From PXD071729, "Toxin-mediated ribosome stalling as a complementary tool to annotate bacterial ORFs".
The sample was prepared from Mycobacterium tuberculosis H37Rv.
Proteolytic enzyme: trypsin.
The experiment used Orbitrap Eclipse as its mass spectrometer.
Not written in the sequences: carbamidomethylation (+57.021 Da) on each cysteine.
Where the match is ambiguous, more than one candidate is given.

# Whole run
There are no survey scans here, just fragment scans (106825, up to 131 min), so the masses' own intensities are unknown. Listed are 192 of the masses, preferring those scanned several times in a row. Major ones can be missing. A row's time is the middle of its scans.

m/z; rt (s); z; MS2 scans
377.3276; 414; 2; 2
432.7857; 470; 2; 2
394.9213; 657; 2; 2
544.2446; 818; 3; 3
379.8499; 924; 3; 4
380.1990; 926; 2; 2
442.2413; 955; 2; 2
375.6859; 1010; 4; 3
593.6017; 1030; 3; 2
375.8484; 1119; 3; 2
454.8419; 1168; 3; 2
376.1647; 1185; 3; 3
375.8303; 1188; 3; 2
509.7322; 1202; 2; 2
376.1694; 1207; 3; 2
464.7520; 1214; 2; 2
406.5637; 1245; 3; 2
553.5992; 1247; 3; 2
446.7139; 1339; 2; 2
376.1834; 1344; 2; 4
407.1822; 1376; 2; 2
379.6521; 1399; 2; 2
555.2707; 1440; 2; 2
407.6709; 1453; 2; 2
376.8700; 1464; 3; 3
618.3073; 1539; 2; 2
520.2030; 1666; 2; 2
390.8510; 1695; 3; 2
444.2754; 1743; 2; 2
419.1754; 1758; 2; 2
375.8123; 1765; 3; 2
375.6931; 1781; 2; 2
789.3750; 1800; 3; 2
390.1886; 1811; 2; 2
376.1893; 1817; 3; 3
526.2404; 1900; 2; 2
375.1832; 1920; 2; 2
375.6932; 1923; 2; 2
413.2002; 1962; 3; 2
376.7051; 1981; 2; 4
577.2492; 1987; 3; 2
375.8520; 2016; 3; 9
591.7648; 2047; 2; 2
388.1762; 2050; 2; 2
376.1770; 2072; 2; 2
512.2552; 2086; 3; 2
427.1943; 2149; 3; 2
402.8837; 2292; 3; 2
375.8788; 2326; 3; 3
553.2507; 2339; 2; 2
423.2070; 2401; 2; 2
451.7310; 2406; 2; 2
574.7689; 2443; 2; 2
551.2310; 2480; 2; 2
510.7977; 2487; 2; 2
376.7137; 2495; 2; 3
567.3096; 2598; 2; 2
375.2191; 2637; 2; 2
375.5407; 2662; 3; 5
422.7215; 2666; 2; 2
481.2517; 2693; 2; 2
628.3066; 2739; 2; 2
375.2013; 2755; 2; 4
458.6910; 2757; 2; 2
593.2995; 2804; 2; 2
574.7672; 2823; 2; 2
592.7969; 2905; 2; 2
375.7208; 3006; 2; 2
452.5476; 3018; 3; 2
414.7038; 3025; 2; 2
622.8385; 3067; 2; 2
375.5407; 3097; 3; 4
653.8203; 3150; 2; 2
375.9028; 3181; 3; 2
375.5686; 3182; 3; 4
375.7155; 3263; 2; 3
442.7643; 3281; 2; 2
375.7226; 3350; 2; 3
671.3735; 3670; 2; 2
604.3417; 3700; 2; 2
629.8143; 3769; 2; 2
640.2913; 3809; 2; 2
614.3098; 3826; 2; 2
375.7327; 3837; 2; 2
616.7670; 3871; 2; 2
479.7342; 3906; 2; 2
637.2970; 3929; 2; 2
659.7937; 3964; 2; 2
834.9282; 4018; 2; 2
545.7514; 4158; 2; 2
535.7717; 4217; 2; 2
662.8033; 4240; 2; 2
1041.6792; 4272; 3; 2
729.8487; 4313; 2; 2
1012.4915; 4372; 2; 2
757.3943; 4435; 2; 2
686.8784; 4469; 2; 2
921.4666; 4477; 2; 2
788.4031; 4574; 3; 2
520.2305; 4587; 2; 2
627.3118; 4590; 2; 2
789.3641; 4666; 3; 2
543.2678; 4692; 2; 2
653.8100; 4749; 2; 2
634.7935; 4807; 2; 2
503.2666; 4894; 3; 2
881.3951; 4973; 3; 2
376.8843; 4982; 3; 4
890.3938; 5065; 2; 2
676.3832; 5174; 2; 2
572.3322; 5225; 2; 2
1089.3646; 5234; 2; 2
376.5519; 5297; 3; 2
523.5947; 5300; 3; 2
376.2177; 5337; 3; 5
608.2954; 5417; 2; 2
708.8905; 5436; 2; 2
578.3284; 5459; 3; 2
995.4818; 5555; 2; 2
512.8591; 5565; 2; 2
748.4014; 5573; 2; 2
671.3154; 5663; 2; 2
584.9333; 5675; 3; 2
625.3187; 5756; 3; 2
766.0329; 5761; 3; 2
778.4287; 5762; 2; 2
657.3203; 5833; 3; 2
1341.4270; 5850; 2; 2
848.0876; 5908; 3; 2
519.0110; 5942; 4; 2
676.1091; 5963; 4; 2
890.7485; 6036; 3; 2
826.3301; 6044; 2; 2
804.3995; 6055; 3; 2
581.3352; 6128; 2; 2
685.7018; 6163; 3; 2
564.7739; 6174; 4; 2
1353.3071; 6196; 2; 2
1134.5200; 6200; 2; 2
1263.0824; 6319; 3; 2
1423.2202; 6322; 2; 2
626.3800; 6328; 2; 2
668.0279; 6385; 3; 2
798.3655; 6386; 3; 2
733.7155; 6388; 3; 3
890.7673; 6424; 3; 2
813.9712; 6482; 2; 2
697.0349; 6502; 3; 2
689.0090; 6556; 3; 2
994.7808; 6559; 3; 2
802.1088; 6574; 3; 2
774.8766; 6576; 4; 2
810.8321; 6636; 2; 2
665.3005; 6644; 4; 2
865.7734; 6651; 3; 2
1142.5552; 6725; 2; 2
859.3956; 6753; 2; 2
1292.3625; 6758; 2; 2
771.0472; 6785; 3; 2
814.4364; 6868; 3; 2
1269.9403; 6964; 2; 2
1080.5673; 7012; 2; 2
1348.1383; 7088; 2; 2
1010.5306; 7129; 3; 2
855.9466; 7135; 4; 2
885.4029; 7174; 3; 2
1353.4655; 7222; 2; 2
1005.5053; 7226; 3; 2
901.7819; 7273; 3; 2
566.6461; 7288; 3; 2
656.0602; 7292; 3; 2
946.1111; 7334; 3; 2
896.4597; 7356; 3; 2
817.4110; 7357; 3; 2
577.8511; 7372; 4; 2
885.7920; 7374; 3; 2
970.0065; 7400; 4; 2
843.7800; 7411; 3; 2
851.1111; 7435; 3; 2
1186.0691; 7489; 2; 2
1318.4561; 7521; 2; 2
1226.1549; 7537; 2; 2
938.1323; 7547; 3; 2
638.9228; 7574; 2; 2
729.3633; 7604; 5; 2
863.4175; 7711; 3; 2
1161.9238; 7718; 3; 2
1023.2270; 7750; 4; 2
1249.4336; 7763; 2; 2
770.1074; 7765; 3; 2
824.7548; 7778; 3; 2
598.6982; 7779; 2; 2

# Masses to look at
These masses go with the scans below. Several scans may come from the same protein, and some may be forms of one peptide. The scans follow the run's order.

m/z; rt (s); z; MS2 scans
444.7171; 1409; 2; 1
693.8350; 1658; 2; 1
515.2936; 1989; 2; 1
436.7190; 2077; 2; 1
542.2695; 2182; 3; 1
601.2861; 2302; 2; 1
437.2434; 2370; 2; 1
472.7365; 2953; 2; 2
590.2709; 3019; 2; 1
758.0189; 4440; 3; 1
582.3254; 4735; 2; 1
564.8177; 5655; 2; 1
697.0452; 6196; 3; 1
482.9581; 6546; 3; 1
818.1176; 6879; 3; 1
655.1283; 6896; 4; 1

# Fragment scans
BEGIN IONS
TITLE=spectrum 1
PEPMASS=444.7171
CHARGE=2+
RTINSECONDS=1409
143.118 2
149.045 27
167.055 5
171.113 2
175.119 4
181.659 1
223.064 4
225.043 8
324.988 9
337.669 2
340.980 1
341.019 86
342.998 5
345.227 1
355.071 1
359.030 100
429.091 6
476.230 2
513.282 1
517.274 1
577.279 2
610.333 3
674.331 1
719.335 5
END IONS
First choice: VDPTGPM[Oxidation]R
Confidence in the match: 0.90
Lower-ranked matches: -
From: Uncharacterized protein Rv0906 (Rv0906, P9WKP3)
Peak annotations: y1 at 175.12 | y6²⁺ at 337.67 | y4 at 476.23 | y5-CH4SO at 513.28 | y5 at 577.28 | y6-CH4SO at 610.33 | y6 at 674.33

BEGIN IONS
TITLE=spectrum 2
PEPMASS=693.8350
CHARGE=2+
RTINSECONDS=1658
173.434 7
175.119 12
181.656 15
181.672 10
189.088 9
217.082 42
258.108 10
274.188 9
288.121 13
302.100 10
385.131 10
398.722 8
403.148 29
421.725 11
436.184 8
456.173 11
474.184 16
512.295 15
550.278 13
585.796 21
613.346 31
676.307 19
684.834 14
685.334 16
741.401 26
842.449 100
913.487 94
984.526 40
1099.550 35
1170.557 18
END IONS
First choice: TDADAATQTTHVR
Confidence in the match: 0.99
Lower-ranked matches: -
From: Conserved protein (Rv3732, O69699)
Peak annotations: y1 at 175.12 | a2 at 189.09 | b2 at 217.08 | internal ADA at 258.11 | y2 at 274.19 | b3 at 288.12 | internal DAD at 302.10 | b4 at 403.15 | y7²⁺ at 421.73 | b5-H2O at 456.17 | b5 at 474.18 | y4 at 512.30 | y10²⁺ at 550.28 | y11²⁺ at 585.80 | y5 at 613.35 | p-H2O²⁺ at 684.83 | p-H2O²⁺ 13C at 685.33 | y6 at 741.40 | y7 at 842.45 | y8 at 913.49 | y9 at 984.53 | y10 at 1099.55

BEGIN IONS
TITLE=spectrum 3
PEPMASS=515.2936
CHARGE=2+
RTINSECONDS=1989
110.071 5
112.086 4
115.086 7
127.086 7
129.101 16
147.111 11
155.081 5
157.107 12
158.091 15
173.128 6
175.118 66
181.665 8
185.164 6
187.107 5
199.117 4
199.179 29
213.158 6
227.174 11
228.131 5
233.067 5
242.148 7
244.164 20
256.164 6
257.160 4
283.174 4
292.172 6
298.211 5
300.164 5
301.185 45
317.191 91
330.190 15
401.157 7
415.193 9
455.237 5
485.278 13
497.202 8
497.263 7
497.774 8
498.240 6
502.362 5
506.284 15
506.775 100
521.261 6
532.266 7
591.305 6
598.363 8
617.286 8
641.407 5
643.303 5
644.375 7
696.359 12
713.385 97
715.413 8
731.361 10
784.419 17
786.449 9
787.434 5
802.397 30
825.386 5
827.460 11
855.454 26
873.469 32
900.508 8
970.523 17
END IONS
First choice: RSAAVLDAAR
Confidence in the match: 0.99
Lower-ranked matches: -
From: Uncharacterized protein Rv3778c (Rv3778c, P9WQ67)
Peak annotations: R-NH3 immonium at 112.09 | y1-H2O at 157.11 | y1-NH3 at 158.09 | y1 at 175.12 | internal VL-CO at 185.16 | internal VL at 213.16 | internal AAV at 242.15 | y3-NH3 at 300.16 | y3 at 317.19 | y4-NH3 at 415.19 | b5 at 485.28 | p-H2O²⁺ at 506.28 | p-NH3²⁺ at 506.78 | b6 at 598.36 | y6 at 644.38 | b7-NH3 at 696.36 | b7 at 713.39 | y7 at 715.41 | b8 at 784.42 | y8 at 786.45 | b9 at 855.45 | y9 at 873.47

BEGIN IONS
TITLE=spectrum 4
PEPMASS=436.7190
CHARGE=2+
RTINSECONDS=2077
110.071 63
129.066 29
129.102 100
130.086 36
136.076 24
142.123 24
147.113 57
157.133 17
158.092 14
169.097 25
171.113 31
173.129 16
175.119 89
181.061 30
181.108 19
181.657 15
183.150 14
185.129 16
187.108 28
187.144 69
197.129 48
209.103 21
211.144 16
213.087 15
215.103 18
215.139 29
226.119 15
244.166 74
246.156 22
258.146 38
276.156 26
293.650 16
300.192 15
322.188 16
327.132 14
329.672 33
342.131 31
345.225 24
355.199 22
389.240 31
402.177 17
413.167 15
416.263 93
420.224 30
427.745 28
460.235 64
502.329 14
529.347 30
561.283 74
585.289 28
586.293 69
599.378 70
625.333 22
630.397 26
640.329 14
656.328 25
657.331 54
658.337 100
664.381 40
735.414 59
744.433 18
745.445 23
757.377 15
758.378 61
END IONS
Relative to scan 1, this peptide measures about 16.00 Da lighter. Shared peaks include scan 1's y1. Moved by the same mass, divided by the ion's charge: that scan's y4 to 460.24, y5 to 561.28, y6 to 658.34, y6²⁺ to 329.67.
First choice: VDPTGPMR
Confidence in the match: 0.98
Lower-ranked matches: -
From: Uncharacterized protein Rv0906 (Rv0906, P9WKP3)
Peak annotations: y1-NH3 at 158.09 | y1 at 175.12 | a2 at 187.11 | b2 at 215.10 | y6²⁺ at 329.67 | y4 at 460.24 | y5 at 561.28 | y6-H2O at 640.33 | y6 at 658.34
Probably co-isolated: QNTLAVAR, charge 2, m/z 436.75; its peaks: y2 at 246.16 | y3 at 345.23 | y4 at 416.26 | y5 at 529.35 | y6 at 630.40 | y7 at 744.43

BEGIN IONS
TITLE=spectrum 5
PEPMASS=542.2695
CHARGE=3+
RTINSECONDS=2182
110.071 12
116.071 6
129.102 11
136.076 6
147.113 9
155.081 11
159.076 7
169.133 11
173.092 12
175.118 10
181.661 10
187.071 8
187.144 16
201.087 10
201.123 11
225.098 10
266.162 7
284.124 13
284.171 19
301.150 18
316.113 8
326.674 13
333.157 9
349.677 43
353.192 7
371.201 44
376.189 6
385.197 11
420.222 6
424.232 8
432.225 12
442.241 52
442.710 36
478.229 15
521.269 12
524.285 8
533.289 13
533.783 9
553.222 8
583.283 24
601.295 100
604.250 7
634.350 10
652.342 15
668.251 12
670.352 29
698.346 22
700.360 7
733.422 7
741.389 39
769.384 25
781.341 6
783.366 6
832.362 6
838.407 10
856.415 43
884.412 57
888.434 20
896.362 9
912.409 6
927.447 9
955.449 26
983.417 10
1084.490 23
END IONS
First choice: TLRDDPADAEVASHK
Confidence in the match: 0.99
Lower-ranked matches: -
From: Proline--tRNA ligase (proS, P9WFT9)
Peak annotations: H immonium at 110.07 | y1-H2O at 129.10 | y1 at 147.11 | internal AS at 159.08 | internal AE-CO at 173.09 | internal AD at 187.07 | a2 at 187.14 | internal AE at 201.09 | internal SH at 225.10 | y2-H2O at 266.16 | internal DPA at 284.12 | y2 at 284.17 | b5²⁺ at 301.15 | internal DAE at 316.11 | y6-H2O²⁺ at 326.67 | b6²⁺ at 349.68 | y3-H2O at 353.19 | y3 at 371.20 | b7-H2O²⁺ at 376.19 | b7²⁺ at 385.20 | y4-H2O at 424.23 | y4 at 442.24 | b8²⁺ at 442.71 | b9²⁺ at 478.23 | y5-NH3 at 524.29 | b5-H2O at 583.28 | b5 at 601.30 | y6-H2O at 652.34 | y6 at 670.35 | b6 at 698.35 | y7 at 741.39 | b7 at 769.38 | y8-H2O at 838.41 | y8 at 856.42 | b8 at 884.41 | y9 at 927.45 | b9 at 955.45 | b10 at 1084.49

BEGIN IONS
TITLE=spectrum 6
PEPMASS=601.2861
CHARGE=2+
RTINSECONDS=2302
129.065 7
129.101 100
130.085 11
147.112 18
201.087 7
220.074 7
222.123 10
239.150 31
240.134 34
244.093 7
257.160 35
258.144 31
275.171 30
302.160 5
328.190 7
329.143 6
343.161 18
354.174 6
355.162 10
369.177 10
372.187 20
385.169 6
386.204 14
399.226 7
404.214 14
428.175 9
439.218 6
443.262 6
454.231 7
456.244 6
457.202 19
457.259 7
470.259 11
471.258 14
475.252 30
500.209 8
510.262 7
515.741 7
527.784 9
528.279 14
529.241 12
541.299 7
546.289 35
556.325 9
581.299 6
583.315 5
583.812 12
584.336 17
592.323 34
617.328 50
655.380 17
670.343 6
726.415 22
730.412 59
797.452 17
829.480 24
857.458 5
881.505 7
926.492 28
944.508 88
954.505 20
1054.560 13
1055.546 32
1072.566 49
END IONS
First choice: CSPSDVVGPQR
Confidence in the match: 0.90
Lower-ranked matches: -
From: Uncharacterized protein Rv0906 (Rv0906, P9WKP3)
Peak annotations: a2 at 220.07 | y4 at 457.26 | y5 at 556.33 | y6 at 655.38 | y8 at 857.46 | y9 at 954.51
Probably co-isolated: KQDVLAAAEQK, charge 2, m/z 600.83; its peaks: y3 at 404.21 | b4 at 471.26 | y4 at 475.25 | y5 at 546.29 | y6 at 617.33 | y7 at 730.41 | y8 at 829.48 | y9 at 944.51 | b10 at 1054.56 | y10 at 1072.57

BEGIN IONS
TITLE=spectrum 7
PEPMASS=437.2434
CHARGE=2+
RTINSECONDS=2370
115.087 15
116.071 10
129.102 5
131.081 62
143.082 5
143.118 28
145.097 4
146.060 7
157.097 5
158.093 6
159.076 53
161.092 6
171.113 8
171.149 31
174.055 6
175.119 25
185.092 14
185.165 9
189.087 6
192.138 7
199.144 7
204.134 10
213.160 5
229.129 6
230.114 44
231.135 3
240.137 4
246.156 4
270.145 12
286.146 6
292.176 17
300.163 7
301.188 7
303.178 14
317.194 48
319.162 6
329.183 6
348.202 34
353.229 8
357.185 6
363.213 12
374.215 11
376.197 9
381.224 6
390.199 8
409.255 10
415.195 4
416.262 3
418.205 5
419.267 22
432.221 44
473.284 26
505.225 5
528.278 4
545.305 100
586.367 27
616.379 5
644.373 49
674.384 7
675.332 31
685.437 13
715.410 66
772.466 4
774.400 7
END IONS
Relative to scan 3, this peptide measures about 156.10 Da lighter. The peaks in common include scan 3's y1, y3, y6 and y7. Shifted by that mass: that scan's b5 to 329.18 (b4 here).
First choice: SAAVLDAAR
Confidence in the match: 0.99
Lower-ranked matches: -
From: Uncharacterized protein Rv3778c (Rv3778c, P9WQ67)
Peak annotations: internal AA-CO at 115.09 | a2 at 131.08 | internal AA at 143.08 | internal AV-CO at 143.12 | y1-NH3 at 158.09 | b2 at 159.08 | internal AV at 171.11 | y1 at 175.12 | internal VL-CO at 185.17 | internal VL at 213.16 | y2-NH3 at 229.13 | b3 at 230.11 | y2 at 246.16 | y3-NH3 at 300.16 | a4 at 301.19 | y3 at 317.19 | b4 at 329.18 | y4-NH3 at 415.20 | y4 at 432.22 | y5-NH3 at 528.28 | y5 at 545.31 | y6 at 644.37 | y7 at 715.41
Probably co-isolated: VVGLDADGK, charge 2, m/z 437.24; its peaks: b2 at 199.14 | y2 at 204.13 | y3 at 319.16 | y4 at 390.20 | y5 at 505.23 | y7 at 675.33 | y8 at 774.40

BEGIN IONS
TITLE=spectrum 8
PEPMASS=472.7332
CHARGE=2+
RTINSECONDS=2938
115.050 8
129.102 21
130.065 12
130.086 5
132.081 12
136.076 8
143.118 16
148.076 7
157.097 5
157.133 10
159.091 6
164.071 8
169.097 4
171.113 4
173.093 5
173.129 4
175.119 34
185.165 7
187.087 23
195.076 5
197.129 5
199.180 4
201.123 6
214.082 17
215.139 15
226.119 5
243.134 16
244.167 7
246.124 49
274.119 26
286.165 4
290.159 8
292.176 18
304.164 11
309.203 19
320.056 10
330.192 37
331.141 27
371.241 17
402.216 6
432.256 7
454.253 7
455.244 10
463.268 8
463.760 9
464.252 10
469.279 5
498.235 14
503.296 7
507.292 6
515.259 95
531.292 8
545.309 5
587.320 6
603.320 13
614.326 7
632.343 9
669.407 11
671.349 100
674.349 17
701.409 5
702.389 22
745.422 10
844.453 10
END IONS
First choice: SWGVPQDR
Confidence in the match: 0.95
Lower-ranked matches: -
From: Uncharacterized protein Rv0906 (Rv0906, P9WKP3)
Peak annotations: W immonium at 159.09 | y1 at 175.12 | a2 at 246.12 | b2 at 274.12 | b3 at 331.14 | y4-NH3 at 498.24 | y4 at 515.26 | y5 at 614.33 | y6 at 671.35
Probably co-isolated: AELEALGSR, charge 2, m/z 473.25; its peaks: y4 at 432.26 | y5 at 503.30 | y6 at 632.34 | y7 at 745.42

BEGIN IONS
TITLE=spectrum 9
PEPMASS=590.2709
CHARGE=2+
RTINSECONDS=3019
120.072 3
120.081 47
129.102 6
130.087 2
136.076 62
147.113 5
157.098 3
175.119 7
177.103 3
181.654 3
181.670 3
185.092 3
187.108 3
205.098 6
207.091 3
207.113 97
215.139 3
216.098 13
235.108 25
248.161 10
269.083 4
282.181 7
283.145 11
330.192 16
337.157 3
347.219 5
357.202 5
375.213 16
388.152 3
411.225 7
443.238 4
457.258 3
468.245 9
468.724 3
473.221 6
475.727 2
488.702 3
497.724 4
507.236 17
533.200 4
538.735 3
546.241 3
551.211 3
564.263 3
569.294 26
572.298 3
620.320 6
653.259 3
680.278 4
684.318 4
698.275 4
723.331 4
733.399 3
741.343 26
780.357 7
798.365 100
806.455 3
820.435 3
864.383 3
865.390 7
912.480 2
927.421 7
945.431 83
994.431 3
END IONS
First choice: AYFGGDTGYTK
Confidence in the match: 0.99
Lower-ranked matches: -
From: Uncharacterized protein Rv0906 (Rv0906, P9WKP3)
Peak annotations: F immonium at 120.08 | y1-H2O at 129.10 | y1-NH3 at 130.09 | Y immonium at 136.08 | y1 at 147.11 | internal FG-CO at 177.10 | internal FG at 205.10 | a2 at 207.11 | b2 at 235.11 | y2 at 248.16 | y3 at 411.23 | y4 at 468.25 | y9²⁺ at 473.22 | y10-NH3²⁺ at 546.24 | y5 at 569.29 | y6 at 684.32 | y7-H2O at 723.33 | y7 at 741.34 | y8-H2O at 780.36 | y8 at 798.37 | y9-H2O at 927.42 | y9 at 945.43

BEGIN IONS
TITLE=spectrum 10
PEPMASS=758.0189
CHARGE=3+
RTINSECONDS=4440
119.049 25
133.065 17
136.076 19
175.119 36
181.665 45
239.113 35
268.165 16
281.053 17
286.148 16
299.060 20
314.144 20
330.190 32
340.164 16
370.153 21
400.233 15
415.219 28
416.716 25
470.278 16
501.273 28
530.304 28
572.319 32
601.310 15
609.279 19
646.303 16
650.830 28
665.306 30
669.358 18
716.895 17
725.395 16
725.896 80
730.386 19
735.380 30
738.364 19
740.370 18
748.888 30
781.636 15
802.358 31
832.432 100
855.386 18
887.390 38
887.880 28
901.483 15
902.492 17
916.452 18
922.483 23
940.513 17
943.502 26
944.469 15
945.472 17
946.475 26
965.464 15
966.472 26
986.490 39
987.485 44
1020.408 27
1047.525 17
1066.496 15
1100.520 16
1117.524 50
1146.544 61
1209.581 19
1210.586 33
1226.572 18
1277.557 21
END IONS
First choice: DPSVM[Oxidation]NSFGSVSTNPYATGPAR isolated at M+1
Confidence in the match: 0.90
Lower-ranked matches: -
From: Uncharacterized protein Rv3778c (Rv3778c, P9WQ67)
Peak annotations: Y immonium at 136.08 | y1 at 175.12 | y4 at 400.23 | y8²⁺ at 416.72 | y5 at 501.27 | y6 at 572.32 | y7 at 735.38 | y8 at 832.43 | b9-CH4SO at 887.39 | y9 at 946.48 | b10-H2O at 1020.41 | y10 at 1047.53 | y11-NH3 at 1117.52

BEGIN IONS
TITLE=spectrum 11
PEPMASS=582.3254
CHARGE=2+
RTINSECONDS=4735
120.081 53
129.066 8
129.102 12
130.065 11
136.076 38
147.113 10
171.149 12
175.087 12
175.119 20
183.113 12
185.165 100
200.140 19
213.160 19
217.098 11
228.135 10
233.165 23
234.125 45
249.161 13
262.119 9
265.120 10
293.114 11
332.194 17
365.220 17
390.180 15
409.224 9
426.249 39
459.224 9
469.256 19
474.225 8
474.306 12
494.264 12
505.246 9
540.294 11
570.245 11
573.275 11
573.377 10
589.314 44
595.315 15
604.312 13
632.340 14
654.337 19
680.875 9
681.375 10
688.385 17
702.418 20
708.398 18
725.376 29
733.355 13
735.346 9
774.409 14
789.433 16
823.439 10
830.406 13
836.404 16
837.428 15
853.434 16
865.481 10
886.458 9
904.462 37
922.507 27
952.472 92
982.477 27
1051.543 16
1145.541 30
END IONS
First choice: AGLGYEVIVSR
Confidence in the match: 0.90
Lower-ranked matches: -
From: Uncharacterized protein Rv3778c (Rv3778c, P9WQ67)
Peak annotations: b2 at 129.07 | Y immonium at 136.08 | y1 at 175.12 | y4 at 474.31 | b6-H2O at 573.28 | y5 at 573.38 | y6 at 702.42 | y7 at 865.48 | y8 at 922.51
Probably co-isolated: NFQVIYEQANAHGQK, charge 3, m/z 582.96; its peaks: y1 at 147.11 | b2 at 262.12 | y3 at 332.19 | b3 at 390.18 | y4 at 469.26 | y5 at 540.29 | y6 at 654.34 | y7 at 725.38 | y8 at 853.43 | y9 at 982.48 | y10 at 1145.54

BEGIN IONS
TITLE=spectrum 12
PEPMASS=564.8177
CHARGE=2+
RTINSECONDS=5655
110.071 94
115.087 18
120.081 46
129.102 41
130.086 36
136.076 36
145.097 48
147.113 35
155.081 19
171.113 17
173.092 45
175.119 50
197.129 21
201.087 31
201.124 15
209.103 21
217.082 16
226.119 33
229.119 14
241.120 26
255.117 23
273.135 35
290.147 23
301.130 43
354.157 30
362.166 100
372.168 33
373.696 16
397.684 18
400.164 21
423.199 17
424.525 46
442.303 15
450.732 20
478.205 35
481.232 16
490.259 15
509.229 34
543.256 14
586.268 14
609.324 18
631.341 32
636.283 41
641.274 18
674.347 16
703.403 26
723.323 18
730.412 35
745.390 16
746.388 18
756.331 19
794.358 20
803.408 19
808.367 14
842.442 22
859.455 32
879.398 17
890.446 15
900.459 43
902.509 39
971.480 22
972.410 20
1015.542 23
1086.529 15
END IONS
First choice: LGVEVLLDDR
Confidence in the match: 0.90
Lower-ranked matches: -
From: Proline--tRNA ligase (proS, P9WFT9)
Peak annotations: b2 at 171.11 | y1 at 175.12 | y2 at 290.15 | y5 at 631.34 | y6 at 730.41 | y7 at 859.46 | y9 at 1015.54
Probably co-isolated: HYAHVDAPGHADYIK, charge 3, m/z 565.27; its peaks: y1 at 147.11 | b2 at 301.13 | b3 at 372.17 | b4 at 509.23 | y5 at 609.32 | b6 at 723.32 | y6 at 746.39 | b7 at 794.36 | y7 at 803.41 | y8 at 900.46 | y10 at 1086.53

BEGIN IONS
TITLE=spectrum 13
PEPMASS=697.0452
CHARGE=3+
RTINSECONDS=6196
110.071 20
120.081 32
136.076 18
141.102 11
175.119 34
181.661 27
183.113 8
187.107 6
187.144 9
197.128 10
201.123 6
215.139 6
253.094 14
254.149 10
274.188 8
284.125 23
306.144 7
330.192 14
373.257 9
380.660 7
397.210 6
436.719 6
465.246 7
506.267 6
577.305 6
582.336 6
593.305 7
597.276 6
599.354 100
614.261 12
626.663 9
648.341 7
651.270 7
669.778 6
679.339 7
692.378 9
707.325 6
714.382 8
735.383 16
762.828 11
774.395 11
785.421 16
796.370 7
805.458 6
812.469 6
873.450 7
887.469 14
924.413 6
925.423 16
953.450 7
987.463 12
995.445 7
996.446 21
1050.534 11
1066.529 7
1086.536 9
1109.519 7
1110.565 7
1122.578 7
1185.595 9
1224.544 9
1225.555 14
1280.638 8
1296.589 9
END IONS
First choice: LVHDVGALVVVDHSAAAPYR
Confidence in the match: 0.99
Lower-ranked matches: -
From: Uncharacterized protein Rv3778c (Rv3778c, P9WQ67)
Peak annotations: H immonium at 110.07 | Y immonium at 136.08 | y1 at 175.12 | y8²⁺ at 436.72 | b4 at 465.25 | y4 at 506.27 | y5 at 577.31 | y11²⁺ at 593.31 | y6 at 648.34 | b7 at 692.38 | y7 at 735.38 | b8 at 805.46 | y9 at 987.46 | y10 at 1086.54 | y11 at 1185.60

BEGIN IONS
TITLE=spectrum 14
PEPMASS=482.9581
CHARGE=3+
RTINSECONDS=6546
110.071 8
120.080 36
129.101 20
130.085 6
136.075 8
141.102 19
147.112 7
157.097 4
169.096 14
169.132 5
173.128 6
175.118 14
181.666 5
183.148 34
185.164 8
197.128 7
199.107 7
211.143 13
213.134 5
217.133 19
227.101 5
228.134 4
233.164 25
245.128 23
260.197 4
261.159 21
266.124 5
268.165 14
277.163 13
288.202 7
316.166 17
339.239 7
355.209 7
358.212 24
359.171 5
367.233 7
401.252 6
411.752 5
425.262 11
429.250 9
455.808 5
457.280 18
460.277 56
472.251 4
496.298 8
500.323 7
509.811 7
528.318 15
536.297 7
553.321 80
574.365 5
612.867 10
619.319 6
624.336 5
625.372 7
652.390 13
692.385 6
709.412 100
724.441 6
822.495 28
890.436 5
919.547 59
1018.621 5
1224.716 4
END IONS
First choice: APFLVPLGVGAHLR
Confidence in the match: 0.99
Lower-ranked matches: -
From: Uncharacterized protein Rv0906 (Rv0906, P9WKP3)
Peak annotations: H immonium at 110.07 | F immonium at 120.08 | internal GV-CO at 129.10 | a2 at 141.10 | internal GV at 157.10 | b2 at 169.10 | internal VP-CO at 169.13 | y1 at 175.12 | internal PL-CO at 183.15 | internal VP at 197.13 | internal PL at 211.14 | y3²⁺ at 213.13 | internal PF-CO at 217.13 | internal VGA at 228.13 | internal FL-CO at 233.16 | internal PF at 245.13 | internal FL at 261.16 | internal GAH at 266.12 | internal PLG at 268.17 | y5²⁺ at 277.16 | y2 at 288.20 | b3 at 316.17 | y7²⁺ at 355.21 | internal PFL at 358.21 | internal VPLG at 367.23 | a4 at 401.25 | y8²⁺ at 411.75 | y3 at 425.26 | b4 at 429.25 | internal PFLV at 457.28 | y9²⁺ at 460.28 | y4 at 496.30 | a5 at 500.32 | y10²⁺ at 509.81 | b5 at 528.32 | y5-NH3 at 536.30 | y5 at 553.32 | b6 at 625.37 | y6 at 652.39 | y7-NH3 at 692.39 | y7 at 709.41 | y8 at 822.50 | y9 at 919.55 | y10 at 1018.62

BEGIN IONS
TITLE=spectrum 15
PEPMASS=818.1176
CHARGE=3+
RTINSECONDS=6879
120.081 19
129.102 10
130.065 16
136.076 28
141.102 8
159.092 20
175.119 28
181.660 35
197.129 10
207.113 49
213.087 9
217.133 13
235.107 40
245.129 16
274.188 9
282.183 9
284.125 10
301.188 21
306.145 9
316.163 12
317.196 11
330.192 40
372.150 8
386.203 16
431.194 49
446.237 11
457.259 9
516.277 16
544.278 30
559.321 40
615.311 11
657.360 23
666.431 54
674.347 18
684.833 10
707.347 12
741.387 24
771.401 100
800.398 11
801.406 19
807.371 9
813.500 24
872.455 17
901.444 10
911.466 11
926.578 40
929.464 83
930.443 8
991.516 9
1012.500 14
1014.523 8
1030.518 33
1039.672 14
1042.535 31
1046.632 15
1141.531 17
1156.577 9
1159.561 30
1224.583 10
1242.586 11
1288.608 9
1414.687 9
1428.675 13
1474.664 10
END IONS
First choice: VIRDEMNAIGGQEILFPALLPR
Confidence in the match: 0.90
Lower-ranked matches: -
From: Proline--tRNA ligase (proS, P9WFT9)
Peak annotations: F immonium at 120.08 | y1 at 175.12 | internal PAL at 282.18 | internal FPA at 316.16 | internal GGQE at 372.15 | y6 at 666.43 | b13²⁺ at 707.35 | y7 at 813.50 | y8 at 926.58 | b8 at 929.46 | y9 at 1039.67 | b9 at 1042.54 | b11 at 1156.58
Probably co-isolated: AYAPFADLIWM[Oxidation]ETGTPDLEAAR, charge 3, m/z 818.73; its peaks: b2 at 235.11 | b3 at 306.15 | y3 at 317.20 | y4 at 446.24 | y5 at 559.32 | y6 at 674.35 | y7 at 771.40 | y10 at 1030.52 | y11 at 1159.56

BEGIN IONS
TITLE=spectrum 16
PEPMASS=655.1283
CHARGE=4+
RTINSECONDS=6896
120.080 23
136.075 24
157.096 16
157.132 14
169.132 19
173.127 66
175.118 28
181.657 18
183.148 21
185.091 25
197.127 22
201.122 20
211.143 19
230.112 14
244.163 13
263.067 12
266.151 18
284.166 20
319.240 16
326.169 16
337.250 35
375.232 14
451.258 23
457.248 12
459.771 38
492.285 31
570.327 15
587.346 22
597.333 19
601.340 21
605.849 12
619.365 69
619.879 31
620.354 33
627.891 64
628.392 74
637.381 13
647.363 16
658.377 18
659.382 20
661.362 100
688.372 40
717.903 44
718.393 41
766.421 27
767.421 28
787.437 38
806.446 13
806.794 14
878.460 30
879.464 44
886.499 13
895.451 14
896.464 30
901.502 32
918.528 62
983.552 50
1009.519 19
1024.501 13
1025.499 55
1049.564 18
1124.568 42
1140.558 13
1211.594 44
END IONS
First choice: SLPLVM[Oxidation]LIGRPEAQIPVVSFAVHK
Confidence in the match: 0.90
Lower-ranked matches: -
From: Uncharacterized protein Rv3778c (Rv3778c, P9WQ67)
Peak annotations: F immonium at 120.08 | a2 at 173.13 | b2 at 201.12 | y2 at 284.17 | y9²⁺ at 492.29 | y5 at 601.34 | y6 at 688.37 | y7 at 787.44 | y22³⁺ at 806.45 | y8 at 886.50 | y9 at 983.55

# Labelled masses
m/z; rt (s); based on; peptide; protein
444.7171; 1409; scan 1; VDPTGPM[Oxidation]R; Rv0906
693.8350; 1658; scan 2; TDADAATQTTHVR; Conserved protein (O69699)
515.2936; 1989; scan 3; RSAAVLDAAR; Rv3778c
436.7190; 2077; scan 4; VDPTGPMR; Rv0906
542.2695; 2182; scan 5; TLRDDPADAEVASHK; proS
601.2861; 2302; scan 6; CSPSDVVGPQR; Rv0906
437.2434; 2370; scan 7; SAAVLDAAR; Rv3778c
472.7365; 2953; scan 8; SWGVPQDR; Rv0906
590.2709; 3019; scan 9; AYFGGDTGYTK; Rv0906
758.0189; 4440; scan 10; DPSVM[Oxidation]NSFGSVSTNPYATGPAR isolated at M+1; Rv3778c
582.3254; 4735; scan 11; AGLGYEVIVSR; Rv3778c
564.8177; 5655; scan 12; LGVEVLLDDR; proS
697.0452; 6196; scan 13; LVHDVGALVVVDHSAAAPYR; Rv3778c
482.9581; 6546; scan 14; APFLVPLGVGAHLR; Rv0906
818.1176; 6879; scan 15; VIRDEMNAIGGQEILFPALLPR; proS
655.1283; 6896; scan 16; SLPLVM[Oxidation]LIGRPEAQIPVVSFAVHK; Rv3778c

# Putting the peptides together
- Scans 1, 4, 6, 8, 9 and 14: 5 peptides of Uncharacterized protein Rv0906 (Rv0906, P9WKP3). These scans cover residues 134-144, 185-206, 255-265 and 358-365 of its 372 residues.
- Scans 3, 7, 10, 11, 13 and 16: 6 peptides of Uncharacterized protein Rv3778c (Rv3778c, P9WQ67). These scans cover residues 58-67, 102-112, 182-201, 232-253 and 313-336 of its 398 residues.
- Scans 5, 12 and 15: 3 peptides of Proline--tRNA ligase (proS, P9WFT9). These scans cover residues 12-26, 58-79 and 513-522 of its 582 residues.